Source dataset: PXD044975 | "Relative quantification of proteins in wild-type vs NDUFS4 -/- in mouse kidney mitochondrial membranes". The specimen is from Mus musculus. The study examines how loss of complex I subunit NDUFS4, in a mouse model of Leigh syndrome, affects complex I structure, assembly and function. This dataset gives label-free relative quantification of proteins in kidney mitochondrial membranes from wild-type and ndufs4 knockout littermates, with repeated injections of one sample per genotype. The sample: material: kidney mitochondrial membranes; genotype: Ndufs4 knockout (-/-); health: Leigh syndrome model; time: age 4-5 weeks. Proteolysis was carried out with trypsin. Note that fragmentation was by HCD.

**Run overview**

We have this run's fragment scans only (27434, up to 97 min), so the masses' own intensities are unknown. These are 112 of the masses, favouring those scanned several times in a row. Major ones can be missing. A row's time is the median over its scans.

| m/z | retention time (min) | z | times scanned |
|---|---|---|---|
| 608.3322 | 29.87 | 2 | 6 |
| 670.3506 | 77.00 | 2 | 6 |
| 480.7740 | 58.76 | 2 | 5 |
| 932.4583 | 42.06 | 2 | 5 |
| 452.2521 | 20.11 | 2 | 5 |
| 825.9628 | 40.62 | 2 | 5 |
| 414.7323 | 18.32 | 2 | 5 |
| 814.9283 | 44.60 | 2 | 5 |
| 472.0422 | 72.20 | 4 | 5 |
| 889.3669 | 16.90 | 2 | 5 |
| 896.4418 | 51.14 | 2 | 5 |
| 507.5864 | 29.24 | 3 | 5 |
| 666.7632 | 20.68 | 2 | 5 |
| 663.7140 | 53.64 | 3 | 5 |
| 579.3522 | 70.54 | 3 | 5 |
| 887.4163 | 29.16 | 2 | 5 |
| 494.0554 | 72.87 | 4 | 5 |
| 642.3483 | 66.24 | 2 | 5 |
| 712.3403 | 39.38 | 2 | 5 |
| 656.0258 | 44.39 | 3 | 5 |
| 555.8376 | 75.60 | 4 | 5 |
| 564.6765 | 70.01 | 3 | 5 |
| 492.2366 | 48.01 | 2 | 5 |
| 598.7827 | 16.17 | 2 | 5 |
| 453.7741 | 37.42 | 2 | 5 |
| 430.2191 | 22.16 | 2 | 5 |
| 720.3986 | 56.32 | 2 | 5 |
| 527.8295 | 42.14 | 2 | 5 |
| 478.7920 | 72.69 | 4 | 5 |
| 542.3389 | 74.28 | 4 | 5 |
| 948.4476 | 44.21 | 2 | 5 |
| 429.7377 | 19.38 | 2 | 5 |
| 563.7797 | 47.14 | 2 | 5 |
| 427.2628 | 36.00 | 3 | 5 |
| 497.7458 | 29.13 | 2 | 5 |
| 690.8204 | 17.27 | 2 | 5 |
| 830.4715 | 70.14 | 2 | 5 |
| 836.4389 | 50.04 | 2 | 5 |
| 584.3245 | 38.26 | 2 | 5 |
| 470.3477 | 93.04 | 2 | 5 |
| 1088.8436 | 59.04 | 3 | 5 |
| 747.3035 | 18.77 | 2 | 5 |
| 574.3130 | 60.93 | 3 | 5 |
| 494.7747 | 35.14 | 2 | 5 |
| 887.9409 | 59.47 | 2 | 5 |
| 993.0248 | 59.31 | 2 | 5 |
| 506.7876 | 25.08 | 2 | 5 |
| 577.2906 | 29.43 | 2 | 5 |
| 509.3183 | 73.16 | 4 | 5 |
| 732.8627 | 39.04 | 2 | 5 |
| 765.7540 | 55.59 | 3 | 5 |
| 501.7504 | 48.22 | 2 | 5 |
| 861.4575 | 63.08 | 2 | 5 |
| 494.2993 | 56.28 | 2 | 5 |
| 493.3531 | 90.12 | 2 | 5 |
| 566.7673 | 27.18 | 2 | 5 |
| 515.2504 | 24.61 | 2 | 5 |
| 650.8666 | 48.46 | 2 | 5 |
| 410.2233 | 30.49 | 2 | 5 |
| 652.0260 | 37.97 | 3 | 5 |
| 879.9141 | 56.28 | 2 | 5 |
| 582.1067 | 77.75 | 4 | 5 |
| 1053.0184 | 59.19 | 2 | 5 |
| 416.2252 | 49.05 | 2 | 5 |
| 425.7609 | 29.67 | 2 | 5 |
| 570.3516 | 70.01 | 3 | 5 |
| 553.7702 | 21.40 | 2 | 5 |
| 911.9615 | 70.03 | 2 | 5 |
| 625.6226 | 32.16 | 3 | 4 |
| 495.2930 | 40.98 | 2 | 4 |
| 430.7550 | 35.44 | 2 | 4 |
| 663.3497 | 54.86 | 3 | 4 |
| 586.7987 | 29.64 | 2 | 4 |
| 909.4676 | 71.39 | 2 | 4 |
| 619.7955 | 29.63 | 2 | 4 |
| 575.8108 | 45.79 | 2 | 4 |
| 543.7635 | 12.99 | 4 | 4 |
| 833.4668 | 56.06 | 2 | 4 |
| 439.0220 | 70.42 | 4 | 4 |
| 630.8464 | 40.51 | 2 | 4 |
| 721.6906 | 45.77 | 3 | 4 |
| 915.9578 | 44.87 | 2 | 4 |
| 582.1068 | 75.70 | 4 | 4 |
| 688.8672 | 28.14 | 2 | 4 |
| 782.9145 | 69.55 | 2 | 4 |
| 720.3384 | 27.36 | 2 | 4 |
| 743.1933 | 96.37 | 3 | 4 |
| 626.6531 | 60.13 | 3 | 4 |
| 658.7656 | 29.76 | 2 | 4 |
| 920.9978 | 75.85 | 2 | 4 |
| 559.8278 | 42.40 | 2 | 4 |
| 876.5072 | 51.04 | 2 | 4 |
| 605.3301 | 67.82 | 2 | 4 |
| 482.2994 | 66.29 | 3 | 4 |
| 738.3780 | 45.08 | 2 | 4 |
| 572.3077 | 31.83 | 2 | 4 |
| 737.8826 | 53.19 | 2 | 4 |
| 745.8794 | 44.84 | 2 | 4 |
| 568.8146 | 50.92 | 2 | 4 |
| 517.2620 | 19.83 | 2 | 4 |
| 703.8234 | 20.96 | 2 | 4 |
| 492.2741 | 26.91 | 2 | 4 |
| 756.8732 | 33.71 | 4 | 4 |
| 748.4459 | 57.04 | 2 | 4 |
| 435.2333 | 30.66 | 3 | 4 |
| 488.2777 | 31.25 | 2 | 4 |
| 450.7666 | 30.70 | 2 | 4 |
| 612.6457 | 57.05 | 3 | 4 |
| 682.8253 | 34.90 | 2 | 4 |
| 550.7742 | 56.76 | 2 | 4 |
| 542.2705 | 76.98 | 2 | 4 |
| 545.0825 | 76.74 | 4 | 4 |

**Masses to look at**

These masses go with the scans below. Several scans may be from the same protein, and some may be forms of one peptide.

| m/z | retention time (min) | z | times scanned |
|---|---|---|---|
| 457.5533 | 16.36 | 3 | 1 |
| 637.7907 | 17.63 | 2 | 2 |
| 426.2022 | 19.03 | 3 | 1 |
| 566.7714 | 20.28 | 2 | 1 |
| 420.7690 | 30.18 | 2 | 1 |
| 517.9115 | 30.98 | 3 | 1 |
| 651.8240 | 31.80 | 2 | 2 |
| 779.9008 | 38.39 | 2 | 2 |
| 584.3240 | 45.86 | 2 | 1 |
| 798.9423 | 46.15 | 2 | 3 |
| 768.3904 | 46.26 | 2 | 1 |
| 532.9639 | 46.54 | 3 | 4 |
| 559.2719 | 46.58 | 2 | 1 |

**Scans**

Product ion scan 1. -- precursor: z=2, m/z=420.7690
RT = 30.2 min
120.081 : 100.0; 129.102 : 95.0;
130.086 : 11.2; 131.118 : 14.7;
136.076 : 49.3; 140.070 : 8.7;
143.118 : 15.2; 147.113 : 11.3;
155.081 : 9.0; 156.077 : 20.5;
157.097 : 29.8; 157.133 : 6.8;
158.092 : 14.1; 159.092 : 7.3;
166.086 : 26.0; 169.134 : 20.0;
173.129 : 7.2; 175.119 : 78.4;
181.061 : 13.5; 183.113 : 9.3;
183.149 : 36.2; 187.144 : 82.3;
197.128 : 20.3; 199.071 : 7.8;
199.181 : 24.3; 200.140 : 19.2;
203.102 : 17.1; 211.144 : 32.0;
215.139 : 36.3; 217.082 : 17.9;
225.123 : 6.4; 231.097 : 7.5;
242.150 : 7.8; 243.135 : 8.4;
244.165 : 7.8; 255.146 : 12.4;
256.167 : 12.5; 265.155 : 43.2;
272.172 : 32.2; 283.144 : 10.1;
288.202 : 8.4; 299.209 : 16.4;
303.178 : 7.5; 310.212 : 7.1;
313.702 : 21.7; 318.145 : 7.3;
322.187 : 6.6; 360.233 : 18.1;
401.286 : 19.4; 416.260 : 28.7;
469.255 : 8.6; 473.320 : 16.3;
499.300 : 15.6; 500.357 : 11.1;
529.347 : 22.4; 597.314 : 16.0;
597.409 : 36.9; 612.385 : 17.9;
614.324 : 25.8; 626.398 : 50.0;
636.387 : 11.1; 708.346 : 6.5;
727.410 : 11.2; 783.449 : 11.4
Best hit: TIPLIQR
ID confidence: 0.98
Annotation: 187.144 a2, 175.119 y1, 626.398 y5, 215.139 b2, 416.260 y3, 529.347 y4, 313.702 y5++, 197.128 b2-H2O, 158.092 y1-NH3, 303.178 y2

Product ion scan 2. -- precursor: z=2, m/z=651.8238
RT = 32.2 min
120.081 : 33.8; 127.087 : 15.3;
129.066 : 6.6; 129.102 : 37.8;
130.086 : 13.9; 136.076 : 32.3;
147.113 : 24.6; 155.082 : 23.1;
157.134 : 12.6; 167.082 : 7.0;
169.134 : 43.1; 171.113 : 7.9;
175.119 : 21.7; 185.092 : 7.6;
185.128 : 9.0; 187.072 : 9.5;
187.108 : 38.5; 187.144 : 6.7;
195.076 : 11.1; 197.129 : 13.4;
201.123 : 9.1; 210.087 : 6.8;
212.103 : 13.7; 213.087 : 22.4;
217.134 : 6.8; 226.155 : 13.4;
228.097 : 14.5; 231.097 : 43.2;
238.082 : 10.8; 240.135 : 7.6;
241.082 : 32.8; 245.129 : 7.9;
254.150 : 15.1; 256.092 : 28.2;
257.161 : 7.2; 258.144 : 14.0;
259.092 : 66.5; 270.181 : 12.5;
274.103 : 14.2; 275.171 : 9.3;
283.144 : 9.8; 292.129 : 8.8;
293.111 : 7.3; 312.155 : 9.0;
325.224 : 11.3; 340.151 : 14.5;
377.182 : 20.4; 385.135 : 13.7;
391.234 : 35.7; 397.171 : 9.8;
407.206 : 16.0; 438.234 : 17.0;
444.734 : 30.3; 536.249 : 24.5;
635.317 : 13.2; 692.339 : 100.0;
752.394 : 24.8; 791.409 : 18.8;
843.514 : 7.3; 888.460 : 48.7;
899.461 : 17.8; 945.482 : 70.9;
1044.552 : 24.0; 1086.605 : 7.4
Best hit: EEVGPVGVETMR
ID confidence: 0.99
Annotation: 692.339 y6, 945.482 y9, 259.092 b2, 888.460 y8, 231.097 a2, 169.134 int. PV-CO, 241.082 b2-H2O, 444.734 y8++, 536.249 y4, 1044.552 y10, 155.082 int. GP, 175.119 y1, 791.409 y7, 407.206 y3, 127.087 int. GP-CO, 254.150 int. VGP, 340.151 b3-H2O, 197.129 int. PV, 635.317 y5, 397.171 b4-H2O

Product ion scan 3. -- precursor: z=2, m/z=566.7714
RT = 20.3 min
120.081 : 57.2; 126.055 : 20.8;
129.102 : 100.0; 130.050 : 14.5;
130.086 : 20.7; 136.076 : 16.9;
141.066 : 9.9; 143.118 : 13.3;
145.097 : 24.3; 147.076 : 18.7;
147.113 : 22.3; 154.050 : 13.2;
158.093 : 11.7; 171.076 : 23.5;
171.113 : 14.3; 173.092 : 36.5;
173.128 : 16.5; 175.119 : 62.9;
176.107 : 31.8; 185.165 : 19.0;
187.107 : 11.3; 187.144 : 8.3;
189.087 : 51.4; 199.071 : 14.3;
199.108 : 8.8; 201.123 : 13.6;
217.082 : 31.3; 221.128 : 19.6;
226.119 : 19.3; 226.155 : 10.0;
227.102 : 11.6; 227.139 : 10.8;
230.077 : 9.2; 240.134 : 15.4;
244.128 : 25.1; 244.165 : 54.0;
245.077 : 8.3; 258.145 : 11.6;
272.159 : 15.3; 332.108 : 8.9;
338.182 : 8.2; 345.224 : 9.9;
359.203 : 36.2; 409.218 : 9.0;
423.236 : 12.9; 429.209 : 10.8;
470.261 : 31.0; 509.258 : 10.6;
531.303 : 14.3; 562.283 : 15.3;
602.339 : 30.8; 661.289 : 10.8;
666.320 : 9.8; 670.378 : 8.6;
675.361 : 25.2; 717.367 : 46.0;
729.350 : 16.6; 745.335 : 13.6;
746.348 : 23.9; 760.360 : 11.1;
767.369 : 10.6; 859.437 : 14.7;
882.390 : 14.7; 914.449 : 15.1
Best hit: DGDKDAWAVR
ID confidence: 0.99
Annotation: 175.119 y1, 717.367 y6, 602.339 y5, 531.303 y4, 423.236 y7++, 158.093 y1-NH3, 509.258 y9++, 345.224 y3

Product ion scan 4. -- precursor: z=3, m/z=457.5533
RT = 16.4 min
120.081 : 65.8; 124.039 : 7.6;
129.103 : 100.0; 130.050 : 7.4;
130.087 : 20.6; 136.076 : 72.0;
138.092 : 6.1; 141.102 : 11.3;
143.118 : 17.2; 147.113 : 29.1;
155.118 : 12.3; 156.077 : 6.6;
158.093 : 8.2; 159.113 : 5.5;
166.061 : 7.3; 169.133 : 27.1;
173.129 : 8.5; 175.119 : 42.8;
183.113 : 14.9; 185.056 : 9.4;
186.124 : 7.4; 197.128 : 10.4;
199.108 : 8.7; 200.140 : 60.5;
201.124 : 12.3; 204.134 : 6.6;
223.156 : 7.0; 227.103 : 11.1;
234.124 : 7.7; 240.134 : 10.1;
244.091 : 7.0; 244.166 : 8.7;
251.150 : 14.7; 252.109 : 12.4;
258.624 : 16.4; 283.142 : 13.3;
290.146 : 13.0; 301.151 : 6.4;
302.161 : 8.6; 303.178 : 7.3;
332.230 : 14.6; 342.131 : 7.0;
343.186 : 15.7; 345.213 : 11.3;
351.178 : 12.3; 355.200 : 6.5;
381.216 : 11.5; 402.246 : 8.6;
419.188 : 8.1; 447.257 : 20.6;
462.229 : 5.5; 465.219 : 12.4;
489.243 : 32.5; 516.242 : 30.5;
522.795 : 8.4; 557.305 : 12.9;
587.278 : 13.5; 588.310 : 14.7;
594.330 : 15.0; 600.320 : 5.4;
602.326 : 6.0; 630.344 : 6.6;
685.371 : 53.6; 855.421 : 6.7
Best hit: NHVNYGVAPEDR
ID confidence: 0.99
Annotation: 136.076 imm(Y), 175.119 y1, 516.242 y4, 258.624 y4++, 587.278 y5, 290.146 y2, 252.109 b2, 465.219 b4, 351.178 b3, 158.093 y1-NH3, 419.188 y3, 342.131 int. PED

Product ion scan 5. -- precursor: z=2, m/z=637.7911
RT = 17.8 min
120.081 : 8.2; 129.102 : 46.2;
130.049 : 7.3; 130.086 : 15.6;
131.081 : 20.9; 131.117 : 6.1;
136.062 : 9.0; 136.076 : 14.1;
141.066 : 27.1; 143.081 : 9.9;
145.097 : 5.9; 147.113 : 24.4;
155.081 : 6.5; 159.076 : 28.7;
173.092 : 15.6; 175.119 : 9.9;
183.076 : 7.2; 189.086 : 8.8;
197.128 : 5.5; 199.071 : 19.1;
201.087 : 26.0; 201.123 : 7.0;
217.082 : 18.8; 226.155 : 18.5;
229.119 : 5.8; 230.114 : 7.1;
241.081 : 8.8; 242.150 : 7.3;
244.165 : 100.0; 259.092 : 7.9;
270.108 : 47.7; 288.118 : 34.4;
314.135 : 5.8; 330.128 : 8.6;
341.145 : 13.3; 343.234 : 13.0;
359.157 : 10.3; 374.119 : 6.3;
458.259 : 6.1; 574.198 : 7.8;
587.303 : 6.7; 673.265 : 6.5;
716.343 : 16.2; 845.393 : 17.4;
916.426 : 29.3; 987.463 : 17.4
Best hit: ASEAAEEEDVPK
ID confidence: 0.99
Annotation: 244.165 y2, 270.108 b3-H2O, 129.102 y1-H2O, 288.118 b3, 916.426 y8, 159.076 b2, 141.066 b2-H2O, 201.087 int. EA, 147.113 y1, 131.081 a2, 199.071 int. SE-H2O, 217.082 int. SE, 226.155 y2-H2O, 845.393 y7, 987.463 y9, 716.343 y6, 130.086 y1-NH3, 173.092 int. EA-CO, 341.145 b4-H2O, 343.234 y3, 359.157 b4, 143.081 int. AA, 189.086 int. SE-CO, 241.081 int. EE-H2O, 330.128 int. AEE, 259.092 int. EE, 183.076 int. EA-H2O, 587.303 y5, 374.119 int. EED, 458.259 y4, 197.128 int. VP

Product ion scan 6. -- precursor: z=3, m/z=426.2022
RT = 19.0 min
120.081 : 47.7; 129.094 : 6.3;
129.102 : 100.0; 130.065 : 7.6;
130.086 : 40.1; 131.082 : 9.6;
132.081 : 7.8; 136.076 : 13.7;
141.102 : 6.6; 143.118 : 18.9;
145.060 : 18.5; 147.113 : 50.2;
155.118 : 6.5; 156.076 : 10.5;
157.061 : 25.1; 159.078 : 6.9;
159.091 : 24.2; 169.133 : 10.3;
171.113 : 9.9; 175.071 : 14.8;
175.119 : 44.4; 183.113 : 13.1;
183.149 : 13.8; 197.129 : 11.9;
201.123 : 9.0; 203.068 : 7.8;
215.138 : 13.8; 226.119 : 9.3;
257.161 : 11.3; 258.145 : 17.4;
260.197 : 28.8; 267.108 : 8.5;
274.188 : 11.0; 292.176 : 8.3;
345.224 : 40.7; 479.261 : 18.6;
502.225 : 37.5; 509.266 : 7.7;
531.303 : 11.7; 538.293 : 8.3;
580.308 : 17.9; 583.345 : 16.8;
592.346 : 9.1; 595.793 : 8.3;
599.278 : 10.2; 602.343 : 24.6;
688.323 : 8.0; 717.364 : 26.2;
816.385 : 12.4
Relative to scan 3, this peptide measures about 144.06 Da heavier. Recurring here: scan 3's y1, y3, y4, y5, y6 and y9++.
Best hit: SGDGDKDAWAVR
ID confidence: 0.99
Annotation: 175.119 y1, 345.224 y3, 717.364 y6, 602.343 y5, 159.091 imm(W), 145.060 b2, 531.303 y4, 257.161 y2-NH3, 274.188 y2, 509.266 y9++

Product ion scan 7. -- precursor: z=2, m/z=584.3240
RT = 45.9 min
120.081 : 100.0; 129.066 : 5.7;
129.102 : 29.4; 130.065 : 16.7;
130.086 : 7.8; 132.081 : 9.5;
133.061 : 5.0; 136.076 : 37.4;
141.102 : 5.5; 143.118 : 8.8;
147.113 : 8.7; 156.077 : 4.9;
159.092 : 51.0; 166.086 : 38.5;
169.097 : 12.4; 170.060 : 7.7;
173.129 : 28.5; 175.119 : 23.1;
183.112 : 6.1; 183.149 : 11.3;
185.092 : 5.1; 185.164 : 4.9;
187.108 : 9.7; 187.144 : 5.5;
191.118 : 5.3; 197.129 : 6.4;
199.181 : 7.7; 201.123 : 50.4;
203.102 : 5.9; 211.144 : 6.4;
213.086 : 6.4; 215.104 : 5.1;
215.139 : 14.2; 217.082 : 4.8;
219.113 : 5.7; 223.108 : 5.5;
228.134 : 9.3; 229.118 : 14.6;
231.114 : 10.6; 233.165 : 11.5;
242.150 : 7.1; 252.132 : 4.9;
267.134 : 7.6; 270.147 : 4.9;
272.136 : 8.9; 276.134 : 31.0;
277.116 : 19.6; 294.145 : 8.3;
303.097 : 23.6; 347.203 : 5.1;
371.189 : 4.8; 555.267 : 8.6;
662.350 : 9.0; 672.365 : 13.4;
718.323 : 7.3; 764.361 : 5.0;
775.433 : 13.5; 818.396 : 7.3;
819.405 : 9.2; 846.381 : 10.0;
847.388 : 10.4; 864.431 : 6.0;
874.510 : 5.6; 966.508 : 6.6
Best hit: KLYEQLVQF
ID confidence: 0.70
Annotation: 120.081 imm(F), 166.086 y1, 136.076 imm(Y), 276.134 y2-H2O, 277.116 y2-NH3, 775.433 b6, 662.350 b5, 294.145 y2, 874.510 b7

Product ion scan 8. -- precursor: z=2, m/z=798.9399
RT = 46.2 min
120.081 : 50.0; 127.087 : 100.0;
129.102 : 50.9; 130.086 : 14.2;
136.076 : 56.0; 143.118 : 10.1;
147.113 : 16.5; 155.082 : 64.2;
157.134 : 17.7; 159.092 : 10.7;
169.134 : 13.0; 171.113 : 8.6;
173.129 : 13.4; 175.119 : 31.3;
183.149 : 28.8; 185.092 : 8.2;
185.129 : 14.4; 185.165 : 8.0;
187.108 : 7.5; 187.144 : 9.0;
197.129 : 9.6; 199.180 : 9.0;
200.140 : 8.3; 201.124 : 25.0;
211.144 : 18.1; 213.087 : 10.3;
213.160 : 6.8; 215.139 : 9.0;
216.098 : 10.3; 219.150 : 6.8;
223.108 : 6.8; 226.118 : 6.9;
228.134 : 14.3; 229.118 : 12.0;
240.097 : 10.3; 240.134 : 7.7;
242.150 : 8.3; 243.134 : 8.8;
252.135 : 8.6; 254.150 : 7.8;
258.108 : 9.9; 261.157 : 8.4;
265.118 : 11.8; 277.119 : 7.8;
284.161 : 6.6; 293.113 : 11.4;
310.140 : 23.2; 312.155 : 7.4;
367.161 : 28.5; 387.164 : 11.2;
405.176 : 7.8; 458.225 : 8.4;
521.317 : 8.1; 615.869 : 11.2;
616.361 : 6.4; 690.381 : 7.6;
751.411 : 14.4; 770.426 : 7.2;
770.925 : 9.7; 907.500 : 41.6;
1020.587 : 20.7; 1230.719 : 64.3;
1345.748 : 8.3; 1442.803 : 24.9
Best hit: GPPDPILGVTEAFKR
ID confidence: 0.99
Annotation: 127.087 a2, 1230.719 y11, 155.082 b2, 120.081 imm(F), 907.500 y8, 175.119 y1, 183.149 int. PI-CO, 367.161 b4, 201.124 int. VT, 1442.803 y13, 310.140 int. PPD, 1020.587 y9, 211.144 int. PI, 751.411 y6, 173.129 int. VT-CO, 615.869 y11++, 213.087 int. PD, 143.118 int. LG-CO, 770.925 y14++ iso1, 171.113 int. LG, 252.135 b3, 1345.748 y12, 185.092 int. PD-CO, 521.317 y4, 690.381 b7, 770.426 y14++

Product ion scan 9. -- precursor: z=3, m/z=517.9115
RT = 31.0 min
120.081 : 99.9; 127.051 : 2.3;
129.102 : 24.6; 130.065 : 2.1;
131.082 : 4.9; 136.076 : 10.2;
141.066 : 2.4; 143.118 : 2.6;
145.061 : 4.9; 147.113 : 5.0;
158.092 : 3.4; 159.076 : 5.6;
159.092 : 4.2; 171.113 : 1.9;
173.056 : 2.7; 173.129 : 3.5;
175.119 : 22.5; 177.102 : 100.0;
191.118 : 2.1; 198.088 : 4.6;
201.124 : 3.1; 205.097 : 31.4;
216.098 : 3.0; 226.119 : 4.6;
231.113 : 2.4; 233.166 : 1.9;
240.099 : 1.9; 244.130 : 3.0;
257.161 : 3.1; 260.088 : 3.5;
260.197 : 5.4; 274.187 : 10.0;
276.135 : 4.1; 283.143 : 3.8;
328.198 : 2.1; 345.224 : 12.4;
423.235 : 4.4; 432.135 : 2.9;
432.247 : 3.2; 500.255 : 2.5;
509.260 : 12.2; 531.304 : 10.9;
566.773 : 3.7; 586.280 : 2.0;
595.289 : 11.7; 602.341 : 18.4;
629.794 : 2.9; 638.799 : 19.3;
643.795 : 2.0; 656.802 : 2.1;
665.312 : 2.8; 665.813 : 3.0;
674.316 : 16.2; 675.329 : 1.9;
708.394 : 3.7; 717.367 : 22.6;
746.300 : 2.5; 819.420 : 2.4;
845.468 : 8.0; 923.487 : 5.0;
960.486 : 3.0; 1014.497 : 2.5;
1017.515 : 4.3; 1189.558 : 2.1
Relative to scan 6, the neutral mass is about 275.13 Da heavier. The peaks in common include that scan's y1, y2, y3, y4, y5, y6 and y9++.
Best hit: GFASGDGDKDAWAVR
ID confidence: 0.99
Annotation: 177.102 a2, 120.081 imm(F), 205.097 b2, 717.367 y6, 175.119 y1, 638.799 y12++, 602.341 y5, 674.316 y13++, 345.224 y3, 509.260 y9++, 595.289 y11++, 531.304 y4, 274.187 y2, 845.468 y7, 159.076 int. AS, 145.061 int. SG, 131.082 int. AS-CO, 198.088 int. ASG-H2O, 423.235 y7++, 1017.515 y9, 159.092 imm(W), 276.135 b3, 566.773 y10++, 260.088 int. SGD, 158.092 y1-NH3, 257.161 y2-NH3, 665.813 y13-H2O++ iso1, 960.486 y8, 244.130 int. DK, 216.098 int. ASG, 629.794 y12-H2O++, 665.312 y13-H2O++, 173.056 int. GD, 143.118 int. AV-CO, 500.255 y9-H2O++, 141.066 int. AS-H2O, 127.051 int. SG-H2O, 328.198 y3-NH3, 1189.558 y11, 586.280 y11-H2O++, 171.113 int. AV

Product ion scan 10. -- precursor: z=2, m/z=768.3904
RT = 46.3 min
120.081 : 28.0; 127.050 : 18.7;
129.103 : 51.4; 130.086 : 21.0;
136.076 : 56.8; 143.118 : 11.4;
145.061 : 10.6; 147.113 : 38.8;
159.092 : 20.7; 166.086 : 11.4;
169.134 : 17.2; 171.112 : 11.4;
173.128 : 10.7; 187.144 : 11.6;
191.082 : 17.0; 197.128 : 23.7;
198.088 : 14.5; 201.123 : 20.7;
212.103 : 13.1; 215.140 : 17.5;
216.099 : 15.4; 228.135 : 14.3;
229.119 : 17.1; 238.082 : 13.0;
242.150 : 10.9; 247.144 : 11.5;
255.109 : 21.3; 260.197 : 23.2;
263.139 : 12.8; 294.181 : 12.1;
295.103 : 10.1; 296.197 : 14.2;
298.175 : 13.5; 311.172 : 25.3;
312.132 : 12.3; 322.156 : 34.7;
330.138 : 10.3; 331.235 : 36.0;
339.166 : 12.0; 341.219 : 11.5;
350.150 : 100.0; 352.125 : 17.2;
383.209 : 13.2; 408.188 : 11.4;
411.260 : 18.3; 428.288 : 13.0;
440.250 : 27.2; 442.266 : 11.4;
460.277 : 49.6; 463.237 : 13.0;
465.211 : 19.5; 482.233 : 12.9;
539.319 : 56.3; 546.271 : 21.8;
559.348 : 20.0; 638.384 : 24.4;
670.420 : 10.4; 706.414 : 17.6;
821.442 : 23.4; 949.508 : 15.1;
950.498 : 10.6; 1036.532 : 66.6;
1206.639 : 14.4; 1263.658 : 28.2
Best hit: GSQGGLSQDFVEALK
ID confidence: 0.99
Annotation: 1036.532 y9, 129.103 y1-H2O, 460.277 y4, 147.113 y1, 331.235 y3, 1263.658 y12, 120.081 imm(F), 821.442 y7, 260.197 y2, 255.109 b3-H2O, 130.086 y1-NH3, 559.348 y5, 127.050 b2-H2O, 706.414 y6, 949.508 y8, 1206.639 y11, 228.135 int. GGL, 482.233 b6-H2O, 312.132 b4-H2O, 442.266 y4-H2O, 145.061 b2, 330.138 b4

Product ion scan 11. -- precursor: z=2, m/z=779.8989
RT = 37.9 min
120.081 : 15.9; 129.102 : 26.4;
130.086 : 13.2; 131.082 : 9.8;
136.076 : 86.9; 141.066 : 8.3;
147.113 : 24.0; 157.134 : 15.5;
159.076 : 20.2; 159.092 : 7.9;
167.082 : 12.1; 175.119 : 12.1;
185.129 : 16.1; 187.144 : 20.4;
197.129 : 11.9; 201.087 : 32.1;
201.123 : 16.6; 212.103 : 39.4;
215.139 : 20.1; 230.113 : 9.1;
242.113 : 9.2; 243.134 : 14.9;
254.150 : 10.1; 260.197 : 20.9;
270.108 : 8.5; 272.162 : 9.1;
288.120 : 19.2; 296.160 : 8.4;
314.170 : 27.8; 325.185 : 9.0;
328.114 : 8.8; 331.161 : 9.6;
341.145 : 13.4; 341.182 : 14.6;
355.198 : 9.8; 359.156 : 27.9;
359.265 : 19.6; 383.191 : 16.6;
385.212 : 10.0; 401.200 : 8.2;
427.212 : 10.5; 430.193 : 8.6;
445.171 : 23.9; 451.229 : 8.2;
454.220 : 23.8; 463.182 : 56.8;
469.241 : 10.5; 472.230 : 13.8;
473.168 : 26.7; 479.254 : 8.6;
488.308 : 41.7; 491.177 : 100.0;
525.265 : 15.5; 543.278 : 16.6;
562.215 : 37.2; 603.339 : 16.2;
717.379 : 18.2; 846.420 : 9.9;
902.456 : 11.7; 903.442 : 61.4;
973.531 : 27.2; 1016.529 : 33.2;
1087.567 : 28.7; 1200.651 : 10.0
Best hit: ASAELALGENN[+0.9840]EVLK
ID confidence: 0.95
Annotation: 903.442 y8, 488.308 y4, 212.103 b3-H2O, 1016.529 y9, 1087.567 y10, 359.156 b4, 314.170 int. AEL, 129.102 y1-H2O, 147.113 y1, 260.197 y2, 159.076 b2, 359.265 y3, 288.120 int. SAE, 717.379 y6, 543.278 b6, 603.339 y5, 525.265 b6-H2O, 341.145 b4-H2O, 130.086 y1-NH3, 385.212 int. AELA, 1200.651 y11, 846.420 y7, 131.082 a2, 331.161 a4, 230.113 b3, 270.108 int. SAE-H2O, 296.160 int. AEL-H2O, 141.066 b2-H2O

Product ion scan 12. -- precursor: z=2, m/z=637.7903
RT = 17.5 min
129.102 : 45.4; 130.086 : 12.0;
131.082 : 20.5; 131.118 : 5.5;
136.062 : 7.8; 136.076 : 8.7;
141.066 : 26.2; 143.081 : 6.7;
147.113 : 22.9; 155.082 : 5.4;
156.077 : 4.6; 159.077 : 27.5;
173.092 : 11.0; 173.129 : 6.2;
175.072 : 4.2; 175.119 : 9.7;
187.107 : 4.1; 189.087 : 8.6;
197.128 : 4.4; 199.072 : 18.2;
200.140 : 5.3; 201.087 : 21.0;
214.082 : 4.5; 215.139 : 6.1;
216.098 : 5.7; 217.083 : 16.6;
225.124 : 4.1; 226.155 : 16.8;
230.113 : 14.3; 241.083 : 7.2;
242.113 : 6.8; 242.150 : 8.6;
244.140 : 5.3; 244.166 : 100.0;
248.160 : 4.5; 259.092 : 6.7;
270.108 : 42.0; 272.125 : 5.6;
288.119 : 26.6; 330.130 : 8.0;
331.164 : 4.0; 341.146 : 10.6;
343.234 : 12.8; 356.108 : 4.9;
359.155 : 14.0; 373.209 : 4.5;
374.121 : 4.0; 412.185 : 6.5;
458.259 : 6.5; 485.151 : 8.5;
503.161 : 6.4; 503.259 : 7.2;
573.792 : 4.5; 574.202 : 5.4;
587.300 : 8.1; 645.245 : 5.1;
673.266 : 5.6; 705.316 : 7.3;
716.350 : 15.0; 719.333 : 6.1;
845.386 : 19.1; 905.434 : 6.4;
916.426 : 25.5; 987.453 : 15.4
The same precursor as scan 5 and at about the same time. Shared peaks include scan 5's y2, y3, y4, y5, y6, y7, y8 and y9.
Best hit: ASEAAEEEDVPK
ID confidence: 0.99
Annotation: 244.166 y2, 129.102 y1-H2O, 270.108 b3-H2O, 159.077 b2, 288.119 b3, 141.066 b2-H2O, 916.426 y8, 147.113 y1, 201.087 int. EA, 131.082 a2, 845.386 y7, 199.072 int. SE-H2O, 226.155 y2-H2O, 217.083 int. SE, 987.453 y9, 716.350 y6, 359.155 b4, 343.234 y3, 130.086 y1-NH3, 173.092 int. EA-CO, 341.146 b4-H2O, 189.087 int. SE-CO, 587.300 y5, 330.130 int. AEE, 241.083 int. EE-H2O, 259.092 int. EE, 143.081 int. AA, 412.185 b5-H2O, 458.259 y4, 503.161 int. EEED, 272.125 int. EAA, 356.108 int. EED-H2O, 197.128 int. VP, 374.121 int. EED

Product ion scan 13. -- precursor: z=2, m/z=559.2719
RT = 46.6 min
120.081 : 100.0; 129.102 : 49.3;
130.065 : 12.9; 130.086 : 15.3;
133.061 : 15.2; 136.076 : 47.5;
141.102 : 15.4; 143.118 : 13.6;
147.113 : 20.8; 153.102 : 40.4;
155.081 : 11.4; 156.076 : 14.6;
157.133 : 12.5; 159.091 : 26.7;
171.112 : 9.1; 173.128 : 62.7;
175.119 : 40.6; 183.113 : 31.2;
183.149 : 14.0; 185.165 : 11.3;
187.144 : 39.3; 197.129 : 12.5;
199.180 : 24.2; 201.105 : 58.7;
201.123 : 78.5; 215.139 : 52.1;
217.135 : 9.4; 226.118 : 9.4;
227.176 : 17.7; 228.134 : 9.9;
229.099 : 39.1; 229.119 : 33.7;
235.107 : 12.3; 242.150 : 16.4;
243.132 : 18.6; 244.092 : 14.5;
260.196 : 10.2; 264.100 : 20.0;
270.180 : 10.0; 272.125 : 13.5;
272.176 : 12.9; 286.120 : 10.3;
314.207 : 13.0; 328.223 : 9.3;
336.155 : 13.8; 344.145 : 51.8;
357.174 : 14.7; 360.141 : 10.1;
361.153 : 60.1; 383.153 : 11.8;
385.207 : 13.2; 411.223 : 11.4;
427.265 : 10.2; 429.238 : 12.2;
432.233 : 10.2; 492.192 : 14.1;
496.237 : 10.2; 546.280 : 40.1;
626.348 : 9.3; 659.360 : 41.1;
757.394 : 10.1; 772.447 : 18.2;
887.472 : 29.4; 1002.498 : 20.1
Best hit: IQDVGLMPMGG
ID confidence: 0.85
Annotation: 361.153 y4, 264.100 y3, 242.150 b2, 133.061 y2, 357.174 b3, 492.192 y5, 496.237 b5-NH3, 757.394 b7, 626.348 b6

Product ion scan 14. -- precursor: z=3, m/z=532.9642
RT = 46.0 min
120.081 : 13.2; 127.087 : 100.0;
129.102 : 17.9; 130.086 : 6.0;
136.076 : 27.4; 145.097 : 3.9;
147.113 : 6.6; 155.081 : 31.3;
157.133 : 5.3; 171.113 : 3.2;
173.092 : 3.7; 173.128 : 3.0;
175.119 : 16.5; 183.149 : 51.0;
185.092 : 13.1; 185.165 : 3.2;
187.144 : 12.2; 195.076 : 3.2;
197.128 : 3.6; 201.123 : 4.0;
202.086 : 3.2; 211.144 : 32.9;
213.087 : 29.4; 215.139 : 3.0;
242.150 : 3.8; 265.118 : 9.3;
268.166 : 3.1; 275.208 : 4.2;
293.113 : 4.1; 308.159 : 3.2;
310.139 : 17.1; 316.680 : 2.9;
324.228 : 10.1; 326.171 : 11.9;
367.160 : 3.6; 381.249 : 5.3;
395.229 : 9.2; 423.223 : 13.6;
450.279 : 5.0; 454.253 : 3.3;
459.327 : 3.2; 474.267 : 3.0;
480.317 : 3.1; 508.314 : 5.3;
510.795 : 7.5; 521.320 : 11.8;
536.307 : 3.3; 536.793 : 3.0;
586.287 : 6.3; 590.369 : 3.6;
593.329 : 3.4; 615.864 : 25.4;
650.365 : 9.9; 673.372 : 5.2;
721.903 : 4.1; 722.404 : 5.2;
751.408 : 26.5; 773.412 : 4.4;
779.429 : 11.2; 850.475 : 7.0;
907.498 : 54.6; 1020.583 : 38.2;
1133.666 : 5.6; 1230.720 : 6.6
Same neutral mass as scan 8, at another charge and at about the same time. The peaks in common include scan 8's b4, y1, y4, y6, y8, y9, y11 and y11++.
Best hit: GPPDPILGVTEAFKR
ID confidence: 0.99
Annotation: 127.087 a2, 907.498 y8, 183.149 int. PI-CO, 1020.583 y9, 211.144 int. PI, 155.081 b2, 213.087 int. PD, 751.408 y6, 615.864 y11++, 310.139 int. PPD, 175.119 y1, 423.223 int. PDPI, 120.081 imm(F), 185.092 int. PD-CO, 326.171 int. DPI, 521.320 y4, 324.228 int. PIL, 650.365 y5, 510.795 y9++, 850.475 y7, 1230.720 y11, 1133.666 y10, 381.249 int. PILG, 673.372 y12++, 722.404 y13++ iso1, 450.279 y3, 721.903 y13++, 201.123 int. VT, 367.160 b4, 593.329 int. PDPILG, 536.307 int. PDPIL, 454.253 y8++, 171.113 int. LG, 480.317 int. PILGV, 173.128 int. VT-CO, 316.680 y5-H2O++

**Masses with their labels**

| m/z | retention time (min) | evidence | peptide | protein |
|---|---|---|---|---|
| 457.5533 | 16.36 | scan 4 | NHVNYGVAPEDR | Fmo1 |
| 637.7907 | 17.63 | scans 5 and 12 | ASEAAEEEDVPK | Mrpl12 |
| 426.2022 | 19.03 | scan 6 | SGDGDKDAWAVR | Got2 |
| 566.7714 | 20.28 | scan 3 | DGDKDAWAVR | Got2 |
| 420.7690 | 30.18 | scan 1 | TIPLIQR | Retsat |
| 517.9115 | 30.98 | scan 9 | GFASGDGDKDAWAVR | Got2 |
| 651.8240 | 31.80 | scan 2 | EEVGPVGVETMR | Ldhd |
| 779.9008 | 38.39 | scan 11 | ASAELALGENN[+0.9840]EVLK | Got2 |
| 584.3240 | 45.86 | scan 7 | KLYEQLVQF (uncertain) | Acad10, if the peptide is right |
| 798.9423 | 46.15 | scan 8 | GPPDPILGVTEAFKR | Got2 |
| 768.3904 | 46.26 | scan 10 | GSQGGLSQDFVEALK | Ldhd |
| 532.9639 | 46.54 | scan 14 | GPPDPILGVTEAFKR | Got2 |
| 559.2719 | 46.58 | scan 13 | IQDVGLMPMGG | Mrpl12 |

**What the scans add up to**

- Scans 2 and 10: 2 peptides of Probable D-lactate dehydrogenase, mitochondrial (Ldhd, Q7TNG8). These scans cover residues 22-36 and 455-466 of its 484 residues.
- Scans 3, 6, 8, 9, 11 and 14: 5 peptides of Aspartate aminotransferase, mitochondrial (Got2, P05202). These scans cover residues 39-53, 108-122 and 248-262 of its 430 residues.
- Scans 5, 12 and 13: 2 peptides of Large ribosomal subunit protein bL12m (Mrpl12, Q9DB15). These scans cover residues 93-103 and 115-126 of its 201 residues.